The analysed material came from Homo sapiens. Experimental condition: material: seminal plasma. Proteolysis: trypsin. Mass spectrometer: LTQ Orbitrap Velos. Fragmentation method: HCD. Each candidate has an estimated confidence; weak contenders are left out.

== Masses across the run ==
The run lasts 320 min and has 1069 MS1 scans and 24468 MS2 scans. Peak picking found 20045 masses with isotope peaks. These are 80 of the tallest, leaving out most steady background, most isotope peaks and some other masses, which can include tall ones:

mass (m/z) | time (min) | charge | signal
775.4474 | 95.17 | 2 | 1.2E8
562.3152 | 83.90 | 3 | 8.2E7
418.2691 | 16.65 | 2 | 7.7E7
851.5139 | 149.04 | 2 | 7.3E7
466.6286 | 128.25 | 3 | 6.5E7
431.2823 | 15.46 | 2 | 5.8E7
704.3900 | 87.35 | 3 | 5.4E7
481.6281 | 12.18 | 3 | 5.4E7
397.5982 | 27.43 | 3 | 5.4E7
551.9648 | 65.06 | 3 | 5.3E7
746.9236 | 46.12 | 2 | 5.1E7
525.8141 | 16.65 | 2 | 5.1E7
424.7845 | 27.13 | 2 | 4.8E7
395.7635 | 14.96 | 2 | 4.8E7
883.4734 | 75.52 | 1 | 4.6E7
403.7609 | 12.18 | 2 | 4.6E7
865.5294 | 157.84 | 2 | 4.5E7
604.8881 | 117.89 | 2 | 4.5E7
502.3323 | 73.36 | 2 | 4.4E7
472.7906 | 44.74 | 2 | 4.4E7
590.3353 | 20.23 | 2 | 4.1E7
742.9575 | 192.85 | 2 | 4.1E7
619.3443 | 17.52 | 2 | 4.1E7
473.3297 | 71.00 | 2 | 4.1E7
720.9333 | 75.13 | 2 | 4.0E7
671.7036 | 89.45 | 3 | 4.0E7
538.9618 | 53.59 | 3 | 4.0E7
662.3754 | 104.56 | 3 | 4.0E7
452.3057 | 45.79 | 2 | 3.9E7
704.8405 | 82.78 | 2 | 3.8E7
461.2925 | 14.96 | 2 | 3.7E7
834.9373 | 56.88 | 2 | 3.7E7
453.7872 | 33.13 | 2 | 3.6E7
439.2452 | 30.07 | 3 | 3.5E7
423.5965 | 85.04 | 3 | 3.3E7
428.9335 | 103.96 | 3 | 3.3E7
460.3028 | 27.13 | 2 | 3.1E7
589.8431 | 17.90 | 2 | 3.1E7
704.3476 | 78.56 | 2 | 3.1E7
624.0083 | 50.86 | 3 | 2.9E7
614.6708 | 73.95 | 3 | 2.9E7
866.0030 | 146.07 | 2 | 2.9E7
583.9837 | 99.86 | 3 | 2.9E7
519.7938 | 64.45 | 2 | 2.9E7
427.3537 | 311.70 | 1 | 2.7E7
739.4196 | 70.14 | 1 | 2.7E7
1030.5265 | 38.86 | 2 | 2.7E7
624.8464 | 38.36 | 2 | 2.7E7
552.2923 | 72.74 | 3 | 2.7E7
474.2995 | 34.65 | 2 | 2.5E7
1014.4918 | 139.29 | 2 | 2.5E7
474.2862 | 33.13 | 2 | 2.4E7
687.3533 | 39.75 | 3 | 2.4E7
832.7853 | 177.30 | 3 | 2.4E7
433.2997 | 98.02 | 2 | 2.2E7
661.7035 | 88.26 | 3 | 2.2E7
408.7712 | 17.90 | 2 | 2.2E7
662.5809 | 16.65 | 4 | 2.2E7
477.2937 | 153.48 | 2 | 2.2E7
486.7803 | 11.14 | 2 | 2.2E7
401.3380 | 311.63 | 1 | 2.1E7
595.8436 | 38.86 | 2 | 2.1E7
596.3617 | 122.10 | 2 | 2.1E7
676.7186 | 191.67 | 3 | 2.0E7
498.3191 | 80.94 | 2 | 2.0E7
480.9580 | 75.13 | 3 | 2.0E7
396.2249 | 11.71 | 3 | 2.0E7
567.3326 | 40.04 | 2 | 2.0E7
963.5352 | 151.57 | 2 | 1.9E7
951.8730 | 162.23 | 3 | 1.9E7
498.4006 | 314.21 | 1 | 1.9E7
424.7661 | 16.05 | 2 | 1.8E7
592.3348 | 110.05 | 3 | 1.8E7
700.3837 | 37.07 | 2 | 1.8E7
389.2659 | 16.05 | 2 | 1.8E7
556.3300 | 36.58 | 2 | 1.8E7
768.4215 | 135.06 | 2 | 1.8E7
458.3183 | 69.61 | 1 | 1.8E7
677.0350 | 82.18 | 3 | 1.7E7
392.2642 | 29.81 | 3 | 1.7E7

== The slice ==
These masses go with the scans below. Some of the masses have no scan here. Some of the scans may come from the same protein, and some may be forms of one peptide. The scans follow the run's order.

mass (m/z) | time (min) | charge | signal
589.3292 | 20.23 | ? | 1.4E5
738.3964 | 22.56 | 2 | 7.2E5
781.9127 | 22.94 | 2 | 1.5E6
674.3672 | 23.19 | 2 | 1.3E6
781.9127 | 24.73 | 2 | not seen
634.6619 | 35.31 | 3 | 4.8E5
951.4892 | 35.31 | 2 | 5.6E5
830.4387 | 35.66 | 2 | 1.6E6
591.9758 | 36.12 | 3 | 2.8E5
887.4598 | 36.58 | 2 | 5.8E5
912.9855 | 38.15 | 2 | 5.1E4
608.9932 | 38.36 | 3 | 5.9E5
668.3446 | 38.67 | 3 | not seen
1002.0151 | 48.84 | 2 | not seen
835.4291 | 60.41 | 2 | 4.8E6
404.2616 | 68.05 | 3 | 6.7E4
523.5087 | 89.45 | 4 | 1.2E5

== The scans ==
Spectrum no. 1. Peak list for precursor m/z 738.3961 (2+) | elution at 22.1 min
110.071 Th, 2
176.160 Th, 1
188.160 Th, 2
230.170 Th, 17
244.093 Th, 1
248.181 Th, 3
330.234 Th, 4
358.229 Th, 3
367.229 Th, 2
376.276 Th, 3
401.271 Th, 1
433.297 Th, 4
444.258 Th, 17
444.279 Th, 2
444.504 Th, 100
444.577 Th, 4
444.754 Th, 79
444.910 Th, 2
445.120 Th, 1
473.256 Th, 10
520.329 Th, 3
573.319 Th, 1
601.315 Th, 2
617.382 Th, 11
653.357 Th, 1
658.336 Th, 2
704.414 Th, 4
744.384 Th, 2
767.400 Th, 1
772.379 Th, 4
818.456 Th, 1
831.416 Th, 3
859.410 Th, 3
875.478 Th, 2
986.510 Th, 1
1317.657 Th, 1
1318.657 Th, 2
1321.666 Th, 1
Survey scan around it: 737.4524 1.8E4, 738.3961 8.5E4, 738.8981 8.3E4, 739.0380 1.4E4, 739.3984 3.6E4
Peak assignments: 376.28 (y_1), 433.30 (y_2), 520.33 (y_3), 617.38 (y_4), 704.41 (y_5), 818.46 (y_6), 875.48 (y_7), 358.23 (b_1), 473.26 (b_2), 601.32 (b_3), 658.34 (b_4), 772.38 (b_5), 859.41 (b_6), 986.51 (y_8-NH3), 330.23 (a_1), 573.32 (a_3), 744.38 (a_5), 831.42 (a_6), 230.17 (whole tag)
Candidate: [+229.1629]-QDQGNSPSGK[+229.1629]
ID confidence: 99%
Protein: Semenogelin-2 (SEMG2, Q02383) (or a close relative)

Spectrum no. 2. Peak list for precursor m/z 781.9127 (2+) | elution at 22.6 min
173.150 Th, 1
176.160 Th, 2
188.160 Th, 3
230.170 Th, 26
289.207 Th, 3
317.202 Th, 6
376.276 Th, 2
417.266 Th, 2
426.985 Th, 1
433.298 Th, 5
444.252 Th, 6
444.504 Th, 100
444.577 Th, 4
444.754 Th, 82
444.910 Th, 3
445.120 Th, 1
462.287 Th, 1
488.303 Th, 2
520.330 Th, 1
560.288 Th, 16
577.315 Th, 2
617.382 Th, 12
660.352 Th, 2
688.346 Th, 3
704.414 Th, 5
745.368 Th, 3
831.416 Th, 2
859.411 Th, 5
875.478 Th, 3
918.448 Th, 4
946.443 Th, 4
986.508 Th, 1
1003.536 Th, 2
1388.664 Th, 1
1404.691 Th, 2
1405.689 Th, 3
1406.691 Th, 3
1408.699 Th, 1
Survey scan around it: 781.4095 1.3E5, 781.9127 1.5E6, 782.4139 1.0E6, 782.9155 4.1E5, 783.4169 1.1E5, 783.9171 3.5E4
Compared with scan 1, this peptide measures about 87.03 Da heavier. The peaks in common include scan 1's y_1, y_2, y_3, y_4, y_5 and y_7. Shifted by that mass: scan 1's b_2 to 560.29 (b_3 here), b_3 to 688.35 (b_4 here), b_4 to 745.37 (b_5 here), b_5 to 859.41 (b_6 here), b_6 to 946.44 (b_7 here).
Peak assignments: 376.28 (y_1), 433.30 (y_2), 520.33 (y_3), 617.38 (y_4), 704.41 (y_5), 875.48 (y_7), 1003.54 (y_8), 317.20 (b_1), 560.29 (b_3), 688.35 (b_4), 745.37 (b_5), 859.41 (b_6), 946.44 (b_7), 986.51 (y_8-NH3), 289.21 (a_1), 417.27 (a_2), 660.35 (a_4), 831.42 (a_6), 918.45 (a_7), 230.17 (whole tag)
Candidate: [+229.1629]-SQDQGNSPSGK[+229.1629]
ID confidence: 99%
Protein: Semenogelin-2 (SEMG2, Q02383) (or a close relative)

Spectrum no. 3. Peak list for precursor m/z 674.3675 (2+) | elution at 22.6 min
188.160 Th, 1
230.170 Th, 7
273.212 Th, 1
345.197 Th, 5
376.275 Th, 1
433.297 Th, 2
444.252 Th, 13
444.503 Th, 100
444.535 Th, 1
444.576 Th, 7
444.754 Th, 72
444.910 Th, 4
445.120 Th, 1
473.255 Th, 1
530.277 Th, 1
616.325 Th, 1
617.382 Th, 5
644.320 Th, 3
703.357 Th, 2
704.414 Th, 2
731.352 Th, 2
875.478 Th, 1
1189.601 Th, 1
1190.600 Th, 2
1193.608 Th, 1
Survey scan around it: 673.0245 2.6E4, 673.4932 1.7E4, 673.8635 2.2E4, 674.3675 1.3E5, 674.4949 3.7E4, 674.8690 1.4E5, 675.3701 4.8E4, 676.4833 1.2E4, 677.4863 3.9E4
Against scan 1, this peptide measures about 128.06 Da lighter. The peaks in common include scan 1's y_1, y_2, y_4, y_5 and y_7. Shifted by that mass: that scan's b_2 to 345.20 (b_1 here), b_3 to 473.26 (b_2 here), b_4 to 530.28 (b_3 here), b_5 to 644.32 (b_4 here), b_6 to 731.35 (b_5 here).
Peak assignments: 376.28 (y_1), 433.30 (y_2), 617.38 (y_4), 704.41 (y_5), 875.48 (y_7), 345.20 (b_1), 473.26 (b_2), 530.28 (b_3), 644.32 (b_4), 731.35 (b_5), 616.33 (a_4), 703.36 (a_5), 230.17 (whole tag)
Candidate: [+229.1629]-DQGNSPSGK[+229.1629]
ID confidence: 90%
Protein: Semenogelin-2 (SEMG2, Q02383) (or a close relative)

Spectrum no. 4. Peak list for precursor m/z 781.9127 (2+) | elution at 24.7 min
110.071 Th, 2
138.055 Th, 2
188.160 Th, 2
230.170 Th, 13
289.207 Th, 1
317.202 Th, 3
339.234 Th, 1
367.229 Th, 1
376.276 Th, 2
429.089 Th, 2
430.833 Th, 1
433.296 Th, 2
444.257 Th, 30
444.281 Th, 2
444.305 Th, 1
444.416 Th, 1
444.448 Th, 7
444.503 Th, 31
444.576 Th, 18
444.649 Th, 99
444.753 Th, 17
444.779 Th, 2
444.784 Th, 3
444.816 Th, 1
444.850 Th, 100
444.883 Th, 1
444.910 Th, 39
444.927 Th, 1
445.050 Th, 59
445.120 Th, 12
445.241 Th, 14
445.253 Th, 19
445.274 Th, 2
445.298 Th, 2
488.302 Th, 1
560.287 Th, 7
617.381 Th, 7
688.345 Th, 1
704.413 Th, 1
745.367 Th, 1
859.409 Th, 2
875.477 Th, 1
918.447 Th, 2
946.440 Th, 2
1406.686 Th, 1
The same precursor as scan 2, but 2 min later. The peaks in common include that scan's b_5, b_6, b_7, y_1, y_2, y_4, y_5 and y_7.
Peak assignments: 376.28 (y_1), 433.30 (y_2), 617.38 (y_4), 704.41 (y_5), 875.48 (y_7), 317.20 (b_1), 560.29 (b_3), 688.35 (b_4), 745.37 (b_5), 859.41 (b_6), 946.44 (b_7), 289.21 (a_1), 918.45 (a_7), 230.17 (whole tag)
Candidate: [+229.1629]-SQDQGNSPSGK[+229.1629]
ID confidence: 90%
Protein: Semenogelin-2 (SEMG2, Q02383) (or a close relative)

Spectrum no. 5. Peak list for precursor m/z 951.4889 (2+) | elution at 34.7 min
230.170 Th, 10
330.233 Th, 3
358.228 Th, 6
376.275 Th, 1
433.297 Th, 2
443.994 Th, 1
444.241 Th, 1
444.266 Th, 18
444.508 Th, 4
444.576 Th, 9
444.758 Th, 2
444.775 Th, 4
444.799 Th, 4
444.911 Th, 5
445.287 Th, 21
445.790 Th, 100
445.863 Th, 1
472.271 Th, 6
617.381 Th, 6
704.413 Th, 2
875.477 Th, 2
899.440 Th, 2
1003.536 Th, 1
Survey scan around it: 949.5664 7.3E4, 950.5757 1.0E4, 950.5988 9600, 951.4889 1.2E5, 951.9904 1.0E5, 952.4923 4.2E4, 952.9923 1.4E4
Relative to scan 2, this peptide measures about 339.15 Da heavier. The peaks in common include that scan's y_1, y_2, y_4, y_5, y_7 and y_8. Moved by the same mass: scan 2's b_3 to 899.44 (b_6 here).
Peak assignments: 376.28 (y_1), 433.30 (y_2), 617.38 (y_4), 704.41 (y_5), 875.48 (y_7), 1003.54 (y_8), 358.23 (b_1), 472.27 (b_2), 899.44 (b_6), 330.23 (a_1), 230.17 (whole tag)
Candidate: [+229.1629]-QNPSQDQGNSPSGK[+229.1629]
ID confidence: 90%
Protein: Semenogelin-2 (SEMG2, Q02383) (or a close relative)

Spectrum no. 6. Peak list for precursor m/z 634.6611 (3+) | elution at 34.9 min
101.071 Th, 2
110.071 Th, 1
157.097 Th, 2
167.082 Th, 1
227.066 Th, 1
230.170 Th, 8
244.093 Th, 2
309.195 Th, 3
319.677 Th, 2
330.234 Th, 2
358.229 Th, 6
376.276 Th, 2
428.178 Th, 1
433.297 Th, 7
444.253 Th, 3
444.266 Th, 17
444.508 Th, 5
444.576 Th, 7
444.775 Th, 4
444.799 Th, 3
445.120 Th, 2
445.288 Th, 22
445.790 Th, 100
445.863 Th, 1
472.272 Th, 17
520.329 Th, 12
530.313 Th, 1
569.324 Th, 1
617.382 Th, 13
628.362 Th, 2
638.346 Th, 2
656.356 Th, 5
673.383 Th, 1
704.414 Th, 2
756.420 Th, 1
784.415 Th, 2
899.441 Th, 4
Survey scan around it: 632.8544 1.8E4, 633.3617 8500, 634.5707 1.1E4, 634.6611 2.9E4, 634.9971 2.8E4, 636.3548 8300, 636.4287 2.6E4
Same neutral mass as scan 5, in a different charge state and at about the same time. Recurring here: that scan's b_1, b_2, b_6, y_1, y_2, y_4 and y_5.
Peak assignments: 376.28 (y_1), 433.30 (y_2), 520.33 (y_3), 617.38 (y_4), 309.20 (y_4 2+), 704.41 (y_5), 358.23 (b_1), 472.27 (b_2), 569.32 (b_3), 656.36 (b_4), 784.42 (b_5), 899.44 (b_6), 638.35 (b_4-H2O), 330.23 (a_1), 628.36 (a_4), 756.42 (a_5), 428.18 (internal PSQD), 101.07 (imm Q), 230.17 (whole tag)
Candidate: [+229.1629]-QNPSQDQGNSPSGK[+229.1629]
ID confidence: 99%
Protein: Semenogelin-2 (SEMG2, Q02383) (or a close relative)

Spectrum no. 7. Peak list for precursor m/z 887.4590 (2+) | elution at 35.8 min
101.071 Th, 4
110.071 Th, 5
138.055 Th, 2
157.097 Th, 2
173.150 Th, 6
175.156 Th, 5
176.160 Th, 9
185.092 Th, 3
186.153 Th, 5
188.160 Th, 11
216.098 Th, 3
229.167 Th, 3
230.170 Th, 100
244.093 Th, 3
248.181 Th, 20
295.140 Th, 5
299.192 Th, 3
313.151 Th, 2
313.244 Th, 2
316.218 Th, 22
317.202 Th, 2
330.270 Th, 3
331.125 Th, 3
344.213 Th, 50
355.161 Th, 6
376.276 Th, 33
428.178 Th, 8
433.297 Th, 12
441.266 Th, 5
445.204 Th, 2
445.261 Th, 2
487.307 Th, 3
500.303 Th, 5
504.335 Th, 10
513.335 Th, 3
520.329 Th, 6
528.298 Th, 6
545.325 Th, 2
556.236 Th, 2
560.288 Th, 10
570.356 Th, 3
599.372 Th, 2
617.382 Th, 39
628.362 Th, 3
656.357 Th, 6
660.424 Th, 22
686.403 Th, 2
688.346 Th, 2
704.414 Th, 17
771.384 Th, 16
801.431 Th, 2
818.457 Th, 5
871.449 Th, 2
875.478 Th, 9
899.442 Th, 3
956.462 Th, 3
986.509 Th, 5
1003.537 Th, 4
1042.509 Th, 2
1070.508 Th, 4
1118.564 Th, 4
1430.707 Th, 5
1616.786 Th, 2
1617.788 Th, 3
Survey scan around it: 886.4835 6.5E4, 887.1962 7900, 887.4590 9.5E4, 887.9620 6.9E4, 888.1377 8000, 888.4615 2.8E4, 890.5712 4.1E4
Relative to scan 6, this peptide measures about 128.06 Da lighter. Shared peaks include that scan's y_1, y_2, y_3, y_4 and y_5. Shifted by that mass: scan 6's b_2 to 344.21 (b_1 here), b_3 to 441.27 (b_2 here), b_4 to 528.30 (b_3 here), b_5 to 656.36 (b_4 here), b_6 to 771.38 (b_5 here).
Peak assignments: 376.28 (y_1), 433.30 (y_2), 520.33 (y_3), 617.38 (y_4), 704.41 (y_5), 818.46 (y_6), 875.48 (y_7), 1003.54 (y_8), 1118.56 (y_9), 1430.71 (y_12), 344.21 (b_1), 441.27 (b_2), 528.30 (b_3), 656.36 (b_4), 771.38 (b_5), 899.44 (b_6), 956.46 (b_7), 1070.51 (b_8), 599.37 (y_4-H2O), 686.40 (y_5-H2O), 801.43 (y_6-NH3), 986.51 (y_8-NH3), 316.22 (a_1), 500.30 (a_3), 628.36 (a_4), 871.45 (a_6), 1042.51 (a_8), 157.10 (internal PS-CO), 185.09 (internal PS), 216.10 (internal SQ), 244.09 (internal QD), 295.14 (internal PSQ-H2O), 313.15 (internal PSQ), 331.13 (internal SQD), 428.18 (internal PSQD), 556.24 (internal PSQDQ), 101.07 (imm Q), 230.17 (whole tag)
Candidate: [+229.1629]-NPSQDQGNSPSGK[+229.1629]
ID confidence: 99%
Protein: Semenogelin-2 (SEMG2, Q02383) (or a close relative)

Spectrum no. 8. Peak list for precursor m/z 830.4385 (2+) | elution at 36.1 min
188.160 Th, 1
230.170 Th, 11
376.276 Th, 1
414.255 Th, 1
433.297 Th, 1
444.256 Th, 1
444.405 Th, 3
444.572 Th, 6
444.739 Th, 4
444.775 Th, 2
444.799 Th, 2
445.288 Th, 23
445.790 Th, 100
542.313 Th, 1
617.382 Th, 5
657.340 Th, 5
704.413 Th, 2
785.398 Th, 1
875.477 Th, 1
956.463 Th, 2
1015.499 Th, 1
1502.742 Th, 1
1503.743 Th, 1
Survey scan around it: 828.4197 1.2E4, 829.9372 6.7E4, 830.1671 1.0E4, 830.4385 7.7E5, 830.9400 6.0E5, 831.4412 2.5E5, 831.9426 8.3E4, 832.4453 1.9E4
Compared with scan 2, the neutral mass is about 97.05 Da heavier. The peaks in common include that scan's y_1, y_2, y_4, y_5 and y_7. Moved by the same mass: scan 2's b_1 to 414.26 (b_2 here), b_3 to 657.34 (b_4 here), b_4 to 785.40 (b_5 here), b_6 to 956.46 (b_7 here).
Peak assignments: 376.28 (y_1), 433.30 (y_2), 617.38 (y_4), 704.41 (y_5), 875.48 (y_7), 414.26 (b_2), 542.31 (b_3), 657.34 (b_4), 785.40 (b_5), 956.46 (b_7), 230.17 (whole tag)
Candidate: [+229.1629]-PSQDQGNSPSGK[+229.1629]
ID confidence: 90%
Protein: Semenogelin-2 (SEMG2, Q02383) (or a close relative)

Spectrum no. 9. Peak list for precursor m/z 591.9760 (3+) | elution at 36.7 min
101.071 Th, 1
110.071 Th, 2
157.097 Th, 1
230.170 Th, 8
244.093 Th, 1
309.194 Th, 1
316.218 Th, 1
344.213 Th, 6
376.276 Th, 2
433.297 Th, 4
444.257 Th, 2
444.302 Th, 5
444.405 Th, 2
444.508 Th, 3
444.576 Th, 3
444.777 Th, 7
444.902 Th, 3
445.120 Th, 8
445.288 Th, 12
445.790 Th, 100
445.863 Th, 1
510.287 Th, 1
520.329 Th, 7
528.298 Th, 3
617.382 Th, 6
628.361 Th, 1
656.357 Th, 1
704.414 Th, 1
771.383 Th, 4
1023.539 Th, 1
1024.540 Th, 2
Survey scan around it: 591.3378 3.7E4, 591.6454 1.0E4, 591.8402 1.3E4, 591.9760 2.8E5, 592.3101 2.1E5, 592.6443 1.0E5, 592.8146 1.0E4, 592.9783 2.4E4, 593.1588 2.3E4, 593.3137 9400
Same neutral mass as scan 7, at another charge. Shared peaks include that scan's b_3, b_4, b_5, y_1, y_2, y_3, y_4 and y_5.
Peak assignments: 376.28 (y_1), 433.30 (y_2), 520.33 (y_3), 617.38 (y_4), 309.19 (y_4 2+), 704.41 (y_5), 344.21 (b_1), 528.30 (b_3), 656.36 (b_4), 771.38 (b_5), 510.29 (b_3-H2O), 316.22 (a_1), 628.36 (a_4), 101.07 (imm Q), 230.17 (whole tag)
Candidate: [+229.1629]-NPSQDQGNSPSGK[+229.1629]
ID confidence: 99%
Protein: Semenogelin-2 (SEMG2, Q02383) (or a close relative)

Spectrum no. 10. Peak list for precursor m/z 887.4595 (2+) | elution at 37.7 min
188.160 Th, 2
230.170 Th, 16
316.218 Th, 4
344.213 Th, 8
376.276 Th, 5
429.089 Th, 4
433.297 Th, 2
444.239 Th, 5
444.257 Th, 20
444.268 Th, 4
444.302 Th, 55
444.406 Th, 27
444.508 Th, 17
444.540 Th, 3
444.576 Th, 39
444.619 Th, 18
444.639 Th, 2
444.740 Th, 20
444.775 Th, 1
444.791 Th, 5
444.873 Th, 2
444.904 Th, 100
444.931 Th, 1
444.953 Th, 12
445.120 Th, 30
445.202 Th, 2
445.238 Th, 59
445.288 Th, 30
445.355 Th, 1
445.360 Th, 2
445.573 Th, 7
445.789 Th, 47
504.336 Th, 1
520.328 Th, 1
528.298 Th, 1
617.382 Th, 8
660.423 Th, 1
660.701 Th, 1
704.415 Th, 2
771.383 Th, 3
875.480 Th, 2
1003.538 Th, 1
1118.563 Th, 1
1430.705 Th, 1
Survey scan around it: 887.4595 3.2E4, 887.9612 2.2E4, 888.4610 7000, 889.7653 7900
The same precursor as scan 7, but 2 min later. The peaks in common include that scan's y_2, y_3, y_4, y_5, y_7, y_8, y_9 and y_12.
Peak assignments: 376.28 (y_1), 433.30 (y_2), 520.33 (y_3), 617.38 (y_4), 704.42 (y_5), 875.48 (y_7), 1003.54 (y_8), 1118.56 (y_9), 1430.71 (y_12), 344.21 (b_1), 528.30 (b_3), 771.38 (b_5), 316.22 (a_1), 230.17 (whole tag)
Candidate: [+229.1629]-NPSQDQGNSPSGK[+229.1629]
ID confidence: 90%
Protein: Semenogelin-2 (SEMG2, Q02383) (or a close relative)

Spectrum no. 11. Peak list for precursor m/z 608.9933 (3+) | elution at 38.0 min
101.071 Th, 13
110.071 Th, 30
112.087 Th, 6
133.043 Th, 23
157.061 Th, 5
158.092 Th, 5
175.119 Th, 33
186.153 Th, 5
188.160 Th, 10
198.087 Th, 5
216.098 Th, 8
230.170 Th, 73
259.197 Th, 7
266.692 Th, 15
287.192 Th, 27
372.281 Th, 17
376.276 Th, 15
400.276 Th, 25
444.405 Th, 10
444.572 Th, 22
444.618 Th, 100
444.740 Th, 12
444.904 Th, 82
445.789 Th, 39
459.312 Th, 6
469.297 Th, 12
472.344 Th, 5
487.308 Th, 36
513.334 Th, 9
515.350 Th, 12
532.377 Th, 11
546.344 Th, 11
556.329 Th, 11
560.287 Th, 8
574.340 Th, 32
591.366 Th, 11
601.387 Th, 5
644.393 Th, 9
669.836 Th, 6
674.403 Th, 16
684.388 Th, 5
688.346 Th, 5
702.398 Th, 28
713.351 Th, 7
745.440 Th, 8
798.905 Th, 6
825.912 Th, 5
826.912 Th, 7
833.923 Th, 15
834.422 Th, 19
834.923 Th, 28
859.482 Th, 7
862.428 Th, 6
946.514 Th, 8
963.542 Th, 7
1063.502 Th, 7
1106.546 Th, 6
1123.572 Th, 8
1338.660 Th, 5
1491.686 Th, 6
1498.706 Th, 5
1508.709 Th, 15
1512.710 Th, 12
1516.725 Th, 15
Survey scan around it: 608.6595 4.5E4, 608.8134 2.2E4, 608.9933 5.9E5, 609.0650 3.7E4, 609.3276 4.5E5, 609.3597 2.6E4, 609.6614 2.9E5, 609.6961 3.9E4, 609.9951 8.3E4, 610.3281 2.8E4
Peak assignments: 175.12 (y_1), 532.38 (y_2), 266.69 (y_2 2+), 963.54 (y_6), 1123.57 (y_7), 1338.66 (y_9), 669.84 (y_9 2+), 713.35 (y_10 2+), 287.19 (b_1), 400.28 (b_2), 487.31 (b_3), 574.34 (b_4), 702.40 (b_5), 862.43 (b_6), 1063.50 (b_8), 158.09 (y_1-NH3), 515.35 (y_2-NH3), 644.39 (y_3-NH3), 745.44 (y_4-NH3), 859.48 (y_5-NH3), 946.51 (y_6-NH3), 1106.55 (y_7-NH3), 469.30 (b_3-H2O), 556.33 (b_4-H2O), 684.39 (b_5-H2O), 259.20 (a_1), 372.28 (a_2), 459.31 (a_3), 546.34 (a_4), 674.40 (a_5), 101.07 (imm Q), 112.09 (imm R-NH3), 133.04 (imm C(cam)), 230.17 (whole tag)
Candidate: [+229.1629]-GLSSQC[+57.0215]SNTEK[+229.1629]R
ID confidence: 99%
Protein: Semenogelin-2 (SEMG2, Q02383)

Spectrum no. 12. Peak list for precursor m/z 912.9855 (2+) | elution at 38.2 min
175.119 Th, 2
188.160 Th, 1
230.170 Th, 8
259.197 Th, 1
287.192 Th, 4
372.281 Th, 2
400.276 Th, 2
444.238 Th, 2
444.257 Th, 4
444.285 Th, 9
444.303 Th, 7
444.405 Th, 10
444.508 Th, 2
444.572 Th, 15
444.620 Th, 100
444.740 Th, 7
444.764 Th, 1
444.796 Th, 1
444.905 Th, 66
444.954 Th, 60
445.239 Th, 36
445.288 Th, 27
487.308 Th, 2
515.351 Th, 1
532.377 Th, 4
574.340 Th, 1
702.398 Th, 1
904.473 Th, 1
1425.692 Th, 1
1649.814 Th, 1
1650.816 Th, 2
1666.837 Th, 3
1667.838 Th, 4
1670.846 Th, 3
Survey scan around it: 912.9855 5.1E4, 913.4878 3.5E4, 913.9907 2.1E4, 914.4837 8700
The same neutral mass as scan 11, at another charge and at about the same time. Recurring here: that scan's b_1, b_2, b_3, b_4, b_5, y_1 and y_2.
Peak assignments: 175.12 (y_1), 532.38 (y_2), 1425.69 (y_10), 287.19 (b_1), 400.28 (b_2), 487.31 (b_3), 574.34 (b_4), 702.40 (b_5), 515.35 (y_2-NH3), 259.20 (a_1), 372.28 (a_2), 904.47 (prec-NH3 2+), 230.17 (whole tag)
Candidate: [+229.1629]-GLSSQC[+57.0215]SNTEK[+229.1629]R
ID confidence: 90%
Protein: Semenogelin-2 (SEMG2, Q02383)

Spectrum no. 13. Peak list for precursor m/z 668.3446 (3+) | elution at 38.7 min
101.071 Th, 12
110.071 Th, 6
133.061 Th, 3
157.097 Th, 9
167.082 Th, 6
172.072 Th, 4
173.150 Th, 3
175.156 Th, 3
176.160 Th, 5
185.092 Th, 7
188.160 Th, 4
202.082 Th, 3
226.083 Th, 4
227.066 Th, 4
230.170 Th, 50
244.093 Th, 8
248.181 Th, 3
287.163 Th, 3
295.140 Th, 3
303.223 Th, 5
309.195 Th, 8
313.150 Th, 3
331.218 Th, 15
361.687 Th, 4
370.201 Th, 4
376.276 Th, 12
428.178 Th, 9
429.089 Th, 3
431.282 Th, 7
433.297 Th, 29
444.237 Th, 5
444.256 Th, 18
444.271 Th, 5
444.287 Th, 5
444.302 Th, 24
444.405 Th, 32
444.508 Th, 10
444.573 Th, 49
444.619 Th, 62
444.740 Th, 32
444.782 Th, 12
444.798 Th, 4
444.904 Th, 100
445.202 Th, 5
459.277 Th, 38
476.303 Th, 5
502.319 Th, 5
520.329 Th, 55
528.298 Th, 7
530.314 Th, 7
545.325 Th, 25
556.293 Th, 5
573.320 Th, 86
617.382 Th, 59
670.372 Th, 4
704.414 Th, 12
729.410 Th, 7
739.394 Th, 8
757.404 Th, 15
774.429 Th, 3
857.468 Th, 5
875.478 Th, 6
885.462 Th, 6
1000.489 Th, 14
Relative to scan 5, the neutral mass is about 101.05 Da heavier. Shared peaks include scan 5's y_1, y_2, y_4, y_5 and y_7. Shifted by that mass: scan 5's b_1 to 459.28 (b_2 here), b_2 to 573.32 (b_3 here), b_6 to 1000.49 (b_7 here).
Peak assignments: 376.28 (y_1), 433.30 (y_2), 520.33 (y_3), 617.38 (y_4), 309.20 (y_4 2+), 704.41 (y_5), 875.48 (y_7), 331.22 (b_1), 459.28 (b_2), 573.32 (b_3), 670.37 (b_4), 757.40 (b_5), 885.46 (b_6), 1000.49 (b_7), 502.32 (y_3-H2O), 857.47 (y_7-H2O), 556.29 (b_3-NH3), 739.39 (b_5-H2O), 303.22 (a_1), 431.28 (a_2), 545.33 (a_3), 729.41 (a_5), 157.10 (internal PS-CO), 167.08 (internal PS-H2O), 172.07 (internal GN), 185.09 (internal PS), 202.08 (internal NS), 244.09 (internal QD), 295.14 (internal PSQ-H2O), 313.15 (internal PSQ), 428.18 (internal PSQD), 101.07 (imm Q), 230.17 (whole tag)
Candidate: [+229.1629]-TQNPSQDQGNSPSGK[+229.1629]
ID confidence: 99%
Protein: Semenogelin-2 (SEMG2, Q02383) (or a close relative)

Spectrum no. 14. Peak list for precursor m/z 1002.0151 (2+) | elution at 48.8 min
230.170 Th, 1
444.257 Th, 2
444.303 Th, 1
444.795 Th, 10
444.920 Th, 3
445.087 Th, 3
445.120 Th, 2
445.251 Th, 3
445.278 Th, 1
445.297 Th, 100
Peak assignments: 230.17 (whole tag)
Candidate: [+229.1629]-TQNPSQDQGNSPSGK[+229.1629]
ID confidence: 60%
Protein: Semenogelin-2 (SEMG2, Q02383) (or a close relative), if the peptide is right

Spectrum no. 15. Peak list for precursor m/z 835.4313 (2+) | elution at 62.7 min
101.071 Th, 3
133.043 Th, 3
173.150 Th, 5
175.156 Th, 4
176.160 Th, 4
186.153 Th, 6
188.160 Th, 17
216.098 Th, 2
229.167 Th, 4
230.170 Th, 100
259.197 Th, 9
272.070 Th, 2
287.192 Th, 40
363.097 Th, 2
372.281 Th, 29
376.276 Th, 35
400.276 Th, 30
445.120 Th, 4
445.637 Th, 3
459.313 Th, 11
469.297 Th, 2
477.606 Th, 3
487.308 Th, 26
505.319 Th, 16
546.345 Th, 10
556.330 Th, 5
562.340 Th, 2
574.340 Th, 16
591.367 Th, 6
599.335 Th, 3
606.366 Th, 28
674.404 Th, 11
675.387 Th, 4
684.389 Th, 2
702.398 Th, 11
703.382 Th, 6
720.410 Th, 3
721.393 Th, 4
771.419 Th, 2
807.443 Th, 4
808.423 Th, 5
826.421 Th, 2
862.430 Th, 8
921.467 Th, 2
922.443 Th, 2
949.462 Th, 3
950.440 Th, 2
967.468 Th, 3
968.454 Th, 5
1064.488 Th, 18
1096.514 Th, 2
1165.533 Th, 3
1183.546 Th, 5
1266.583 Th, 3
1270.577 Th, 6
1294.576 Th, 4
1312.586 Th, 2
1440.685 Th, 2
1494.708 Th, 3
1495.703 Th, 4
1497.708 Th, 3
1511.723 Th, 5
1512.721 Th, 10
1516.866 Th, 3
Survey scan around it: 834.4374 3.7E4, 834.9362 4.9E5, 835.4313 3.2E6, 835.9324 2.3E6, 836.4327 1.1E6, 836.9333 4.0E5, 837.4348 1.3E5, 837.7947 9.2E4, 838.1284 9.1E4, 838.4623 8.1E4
Compared with scan 12, the neutral mass is about 155.11 Da lighter. The peaks in common include that scan's b_1, b_2, b_3, b_4 and b_5. Shifted by that mass: that scan's y_10 to 1270.58 (y_9 here).
Peak assignments: 376.28 (y_1), 505.32 (y_2), 606.37 (y_3), 721.39 (y_4), 808.42 (y_5), 968.45 (y_6), 1096.51 (y_7), 1183.55 (y_8), 1270.58 (y_9), 287.19 (b_1), 400.28 (b_2), 487.31 (b_3), 574.34 (b_4), 702.40 (b_5), 862.43 (b_6), 949.46 (b_7), 1064.49 (b_8), 1165.53 (b_9), 1294.58 (b_10), 703.38 (y_4-H2O), 950.44 (y_6-H2O), 469.30 (b_3-H2O), 556.33 (b_4-H2O), 684.39 (b_5-H2O), 259.20 (a_1), 372.28 (a_2), 459.31 (a_3), 546.35 (a_4), 674.40 (a_5), 921.47 (a_7), 1266.58 (a_10), 826.42 (prec-H2O 2+), 216.10 (internal SQ), 363.10 (internal C[+57.0215]SN[+0.9840]), 101.07 (imm Q), 133.04 (imm C(cam)), 230.17 (whole tag)
Candidate: [+229.1629]-GLSSQC[+57.0215]SN[+0.9840]TEK[+229.1629]
ID confidence: 99%
Protein: Semenogelin-2 (SEMG2, Q02383)

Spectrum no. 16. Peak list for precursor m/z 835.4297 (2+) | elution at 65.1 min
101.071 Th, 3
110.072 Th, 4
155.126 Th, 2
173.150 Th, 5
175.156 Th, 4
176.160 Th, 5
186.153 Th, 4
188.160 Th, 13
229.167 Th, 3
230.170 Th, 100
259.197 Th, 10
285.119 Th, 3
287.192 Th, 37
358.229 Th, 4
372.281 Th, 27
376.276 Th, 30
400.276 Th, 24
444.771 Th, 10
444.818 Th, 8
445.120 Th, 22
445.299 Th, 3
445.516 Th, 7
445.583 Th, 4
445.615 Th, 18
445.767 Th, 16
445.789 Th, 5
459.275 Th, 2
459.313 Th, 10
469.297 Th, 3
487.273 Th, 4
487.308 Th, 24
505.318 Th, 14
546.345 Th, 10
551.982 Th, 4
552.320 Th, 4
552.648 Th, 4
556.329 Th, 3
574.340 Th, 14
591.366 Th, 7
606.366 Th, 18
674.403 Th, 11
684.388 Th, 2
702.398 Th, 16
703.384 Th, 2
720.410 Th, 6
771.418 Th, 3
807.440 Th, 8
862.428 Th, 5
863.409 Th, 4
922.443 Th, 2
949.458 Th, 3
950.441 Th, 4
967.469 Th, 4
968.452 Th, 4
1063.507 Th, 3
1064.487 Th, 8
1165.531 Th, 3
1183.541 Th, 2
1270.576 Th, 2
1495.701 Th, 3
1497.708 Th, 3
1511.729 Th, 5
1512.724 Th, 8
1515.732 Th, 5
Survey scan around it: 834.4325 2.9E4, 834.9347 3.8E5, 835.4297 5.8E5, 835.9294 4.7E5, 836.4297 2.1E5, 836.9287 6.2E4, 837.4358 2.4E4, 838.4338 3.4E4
Same precursor as scan 15, but 2 min later. The peaks in common include scan 15's b_8, b_9, y_1, y_2, y_3, y_6, y_8 and y_9.
Peak assignments: 376.28 (y_1), 505.32 (y_2), 606.37 (y_3), 968.45 (y_6), 1183.54 (y_8), 1270.58 (y_9), 287.19 (b_1), 400.28 (b_2), 487.31 (b_3), 574.34 (b_4), 702.40 (b_5), 862.43 (b_6), 949.46 (b_7), 1064.49 (b_8), 1165.53 (b_9), 703.38 (y_4-H2O), 950.44 (y_6-H2O), 469.30 (b_3-H2O), 556.33 (b_4-H2O), 684.39 (b_5-H2O), 259.20 (a_1), 372.28 (a_2), 459.31 (a_3), 546.35 (a_4), 674.40 (a_5), 101.07 (imm Q), 230.17 (whole tag)
Candidate: [+229.1629]-GLSSQC[+57.0215]SN[+0.9840]TEK[+229.1629]
ID confidence: 75%
Runners-up: [+229.1629]-GLSSQ[+0.9840]C[+57.0215]SNTEK[+229.1629] (15%)
Positional isomers that this scan does not fully resolve.
Protein: Semenogelin-2 (SEMG2, Q02383)

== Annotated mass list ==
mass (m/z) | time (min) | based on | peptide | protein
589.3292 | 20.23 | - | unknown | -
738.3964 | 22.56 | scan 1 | [+229.1629]-QDQGNSPSGK[+229.1629] | SEMG2 (or a close relative)
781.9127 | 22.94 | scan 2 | [+229.1629]-SQDQGNSPSGK[+229.1629] | SEMG2 (or a close relative)
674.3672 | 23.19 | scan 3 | [+229.1629]-DQGNSPSGK[+229.1629] | SEMG2 (or a close relative)
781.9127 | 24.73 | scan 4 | [+229.1629]-SQDQGNSPSGK[+229.1629] | SEMG2 (or a close relative)
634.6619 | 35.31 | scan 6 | [+229.1629]-QNPSQDQGNSPSGK[+229.1629] | SEMG2 (or a close relative)
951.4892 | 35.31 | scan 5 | [+229.1629]-QNPSQDQGNSPSGK[+229.1629] | SEMG2 (or a close relative)
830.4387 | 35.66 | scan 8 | [+229.1629]-PSQDQGNSPSGK[+229.1629] | SEMG2 (or a close relative)
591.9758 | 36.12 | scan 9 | [+229.1629]-NPSQDQGNSPSGK[+229.1629] | SEMG2 (or a close relative)
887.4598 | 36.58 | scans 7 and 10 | [+229.1629]-NPSQDQGNSPSGK[+229.1629] | SEMG2 (or a close relative)
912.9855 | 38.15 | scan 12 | [+229.1629]-GLSSQC[+57.0215]SNTEK[+229.1629]R | SEMG2
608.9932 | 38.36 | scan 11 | [+229.1629]-GLSSQC[+57.0215]SNTEK[+229.1629]R | SEMG2
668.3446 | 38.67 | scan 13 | [+229.1629]-TQNPSQDQGNSPSGK[+229.1629] | SEMG2 (or a close relative)
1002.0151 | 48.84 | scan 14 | [+229.1629]-TQNPSQDQGNSPSGK[+229.1629] (uncertain) | SEMG2 (or a close relative), if the peptide is right
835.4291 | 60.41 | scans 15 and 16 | [+229.1629]-GLSSQC[+57.0215]SN[+0.9840]TEK[+229.1629] | SEMG2
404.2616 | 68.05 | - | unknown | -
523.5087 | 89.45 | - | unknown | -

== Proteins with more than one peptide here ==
- Scans 1, 2, 3, 4, 5, 6, 7, 8, 9, 10, 11, 12, 13, 15 and 16: 9 peptides of Semenogelin-2 (SEMG2, Q02383). These scans cover residues 139-165 of its 582 residues. 7 of the peptides could also come from a close relative. Scan 14 may belong here too.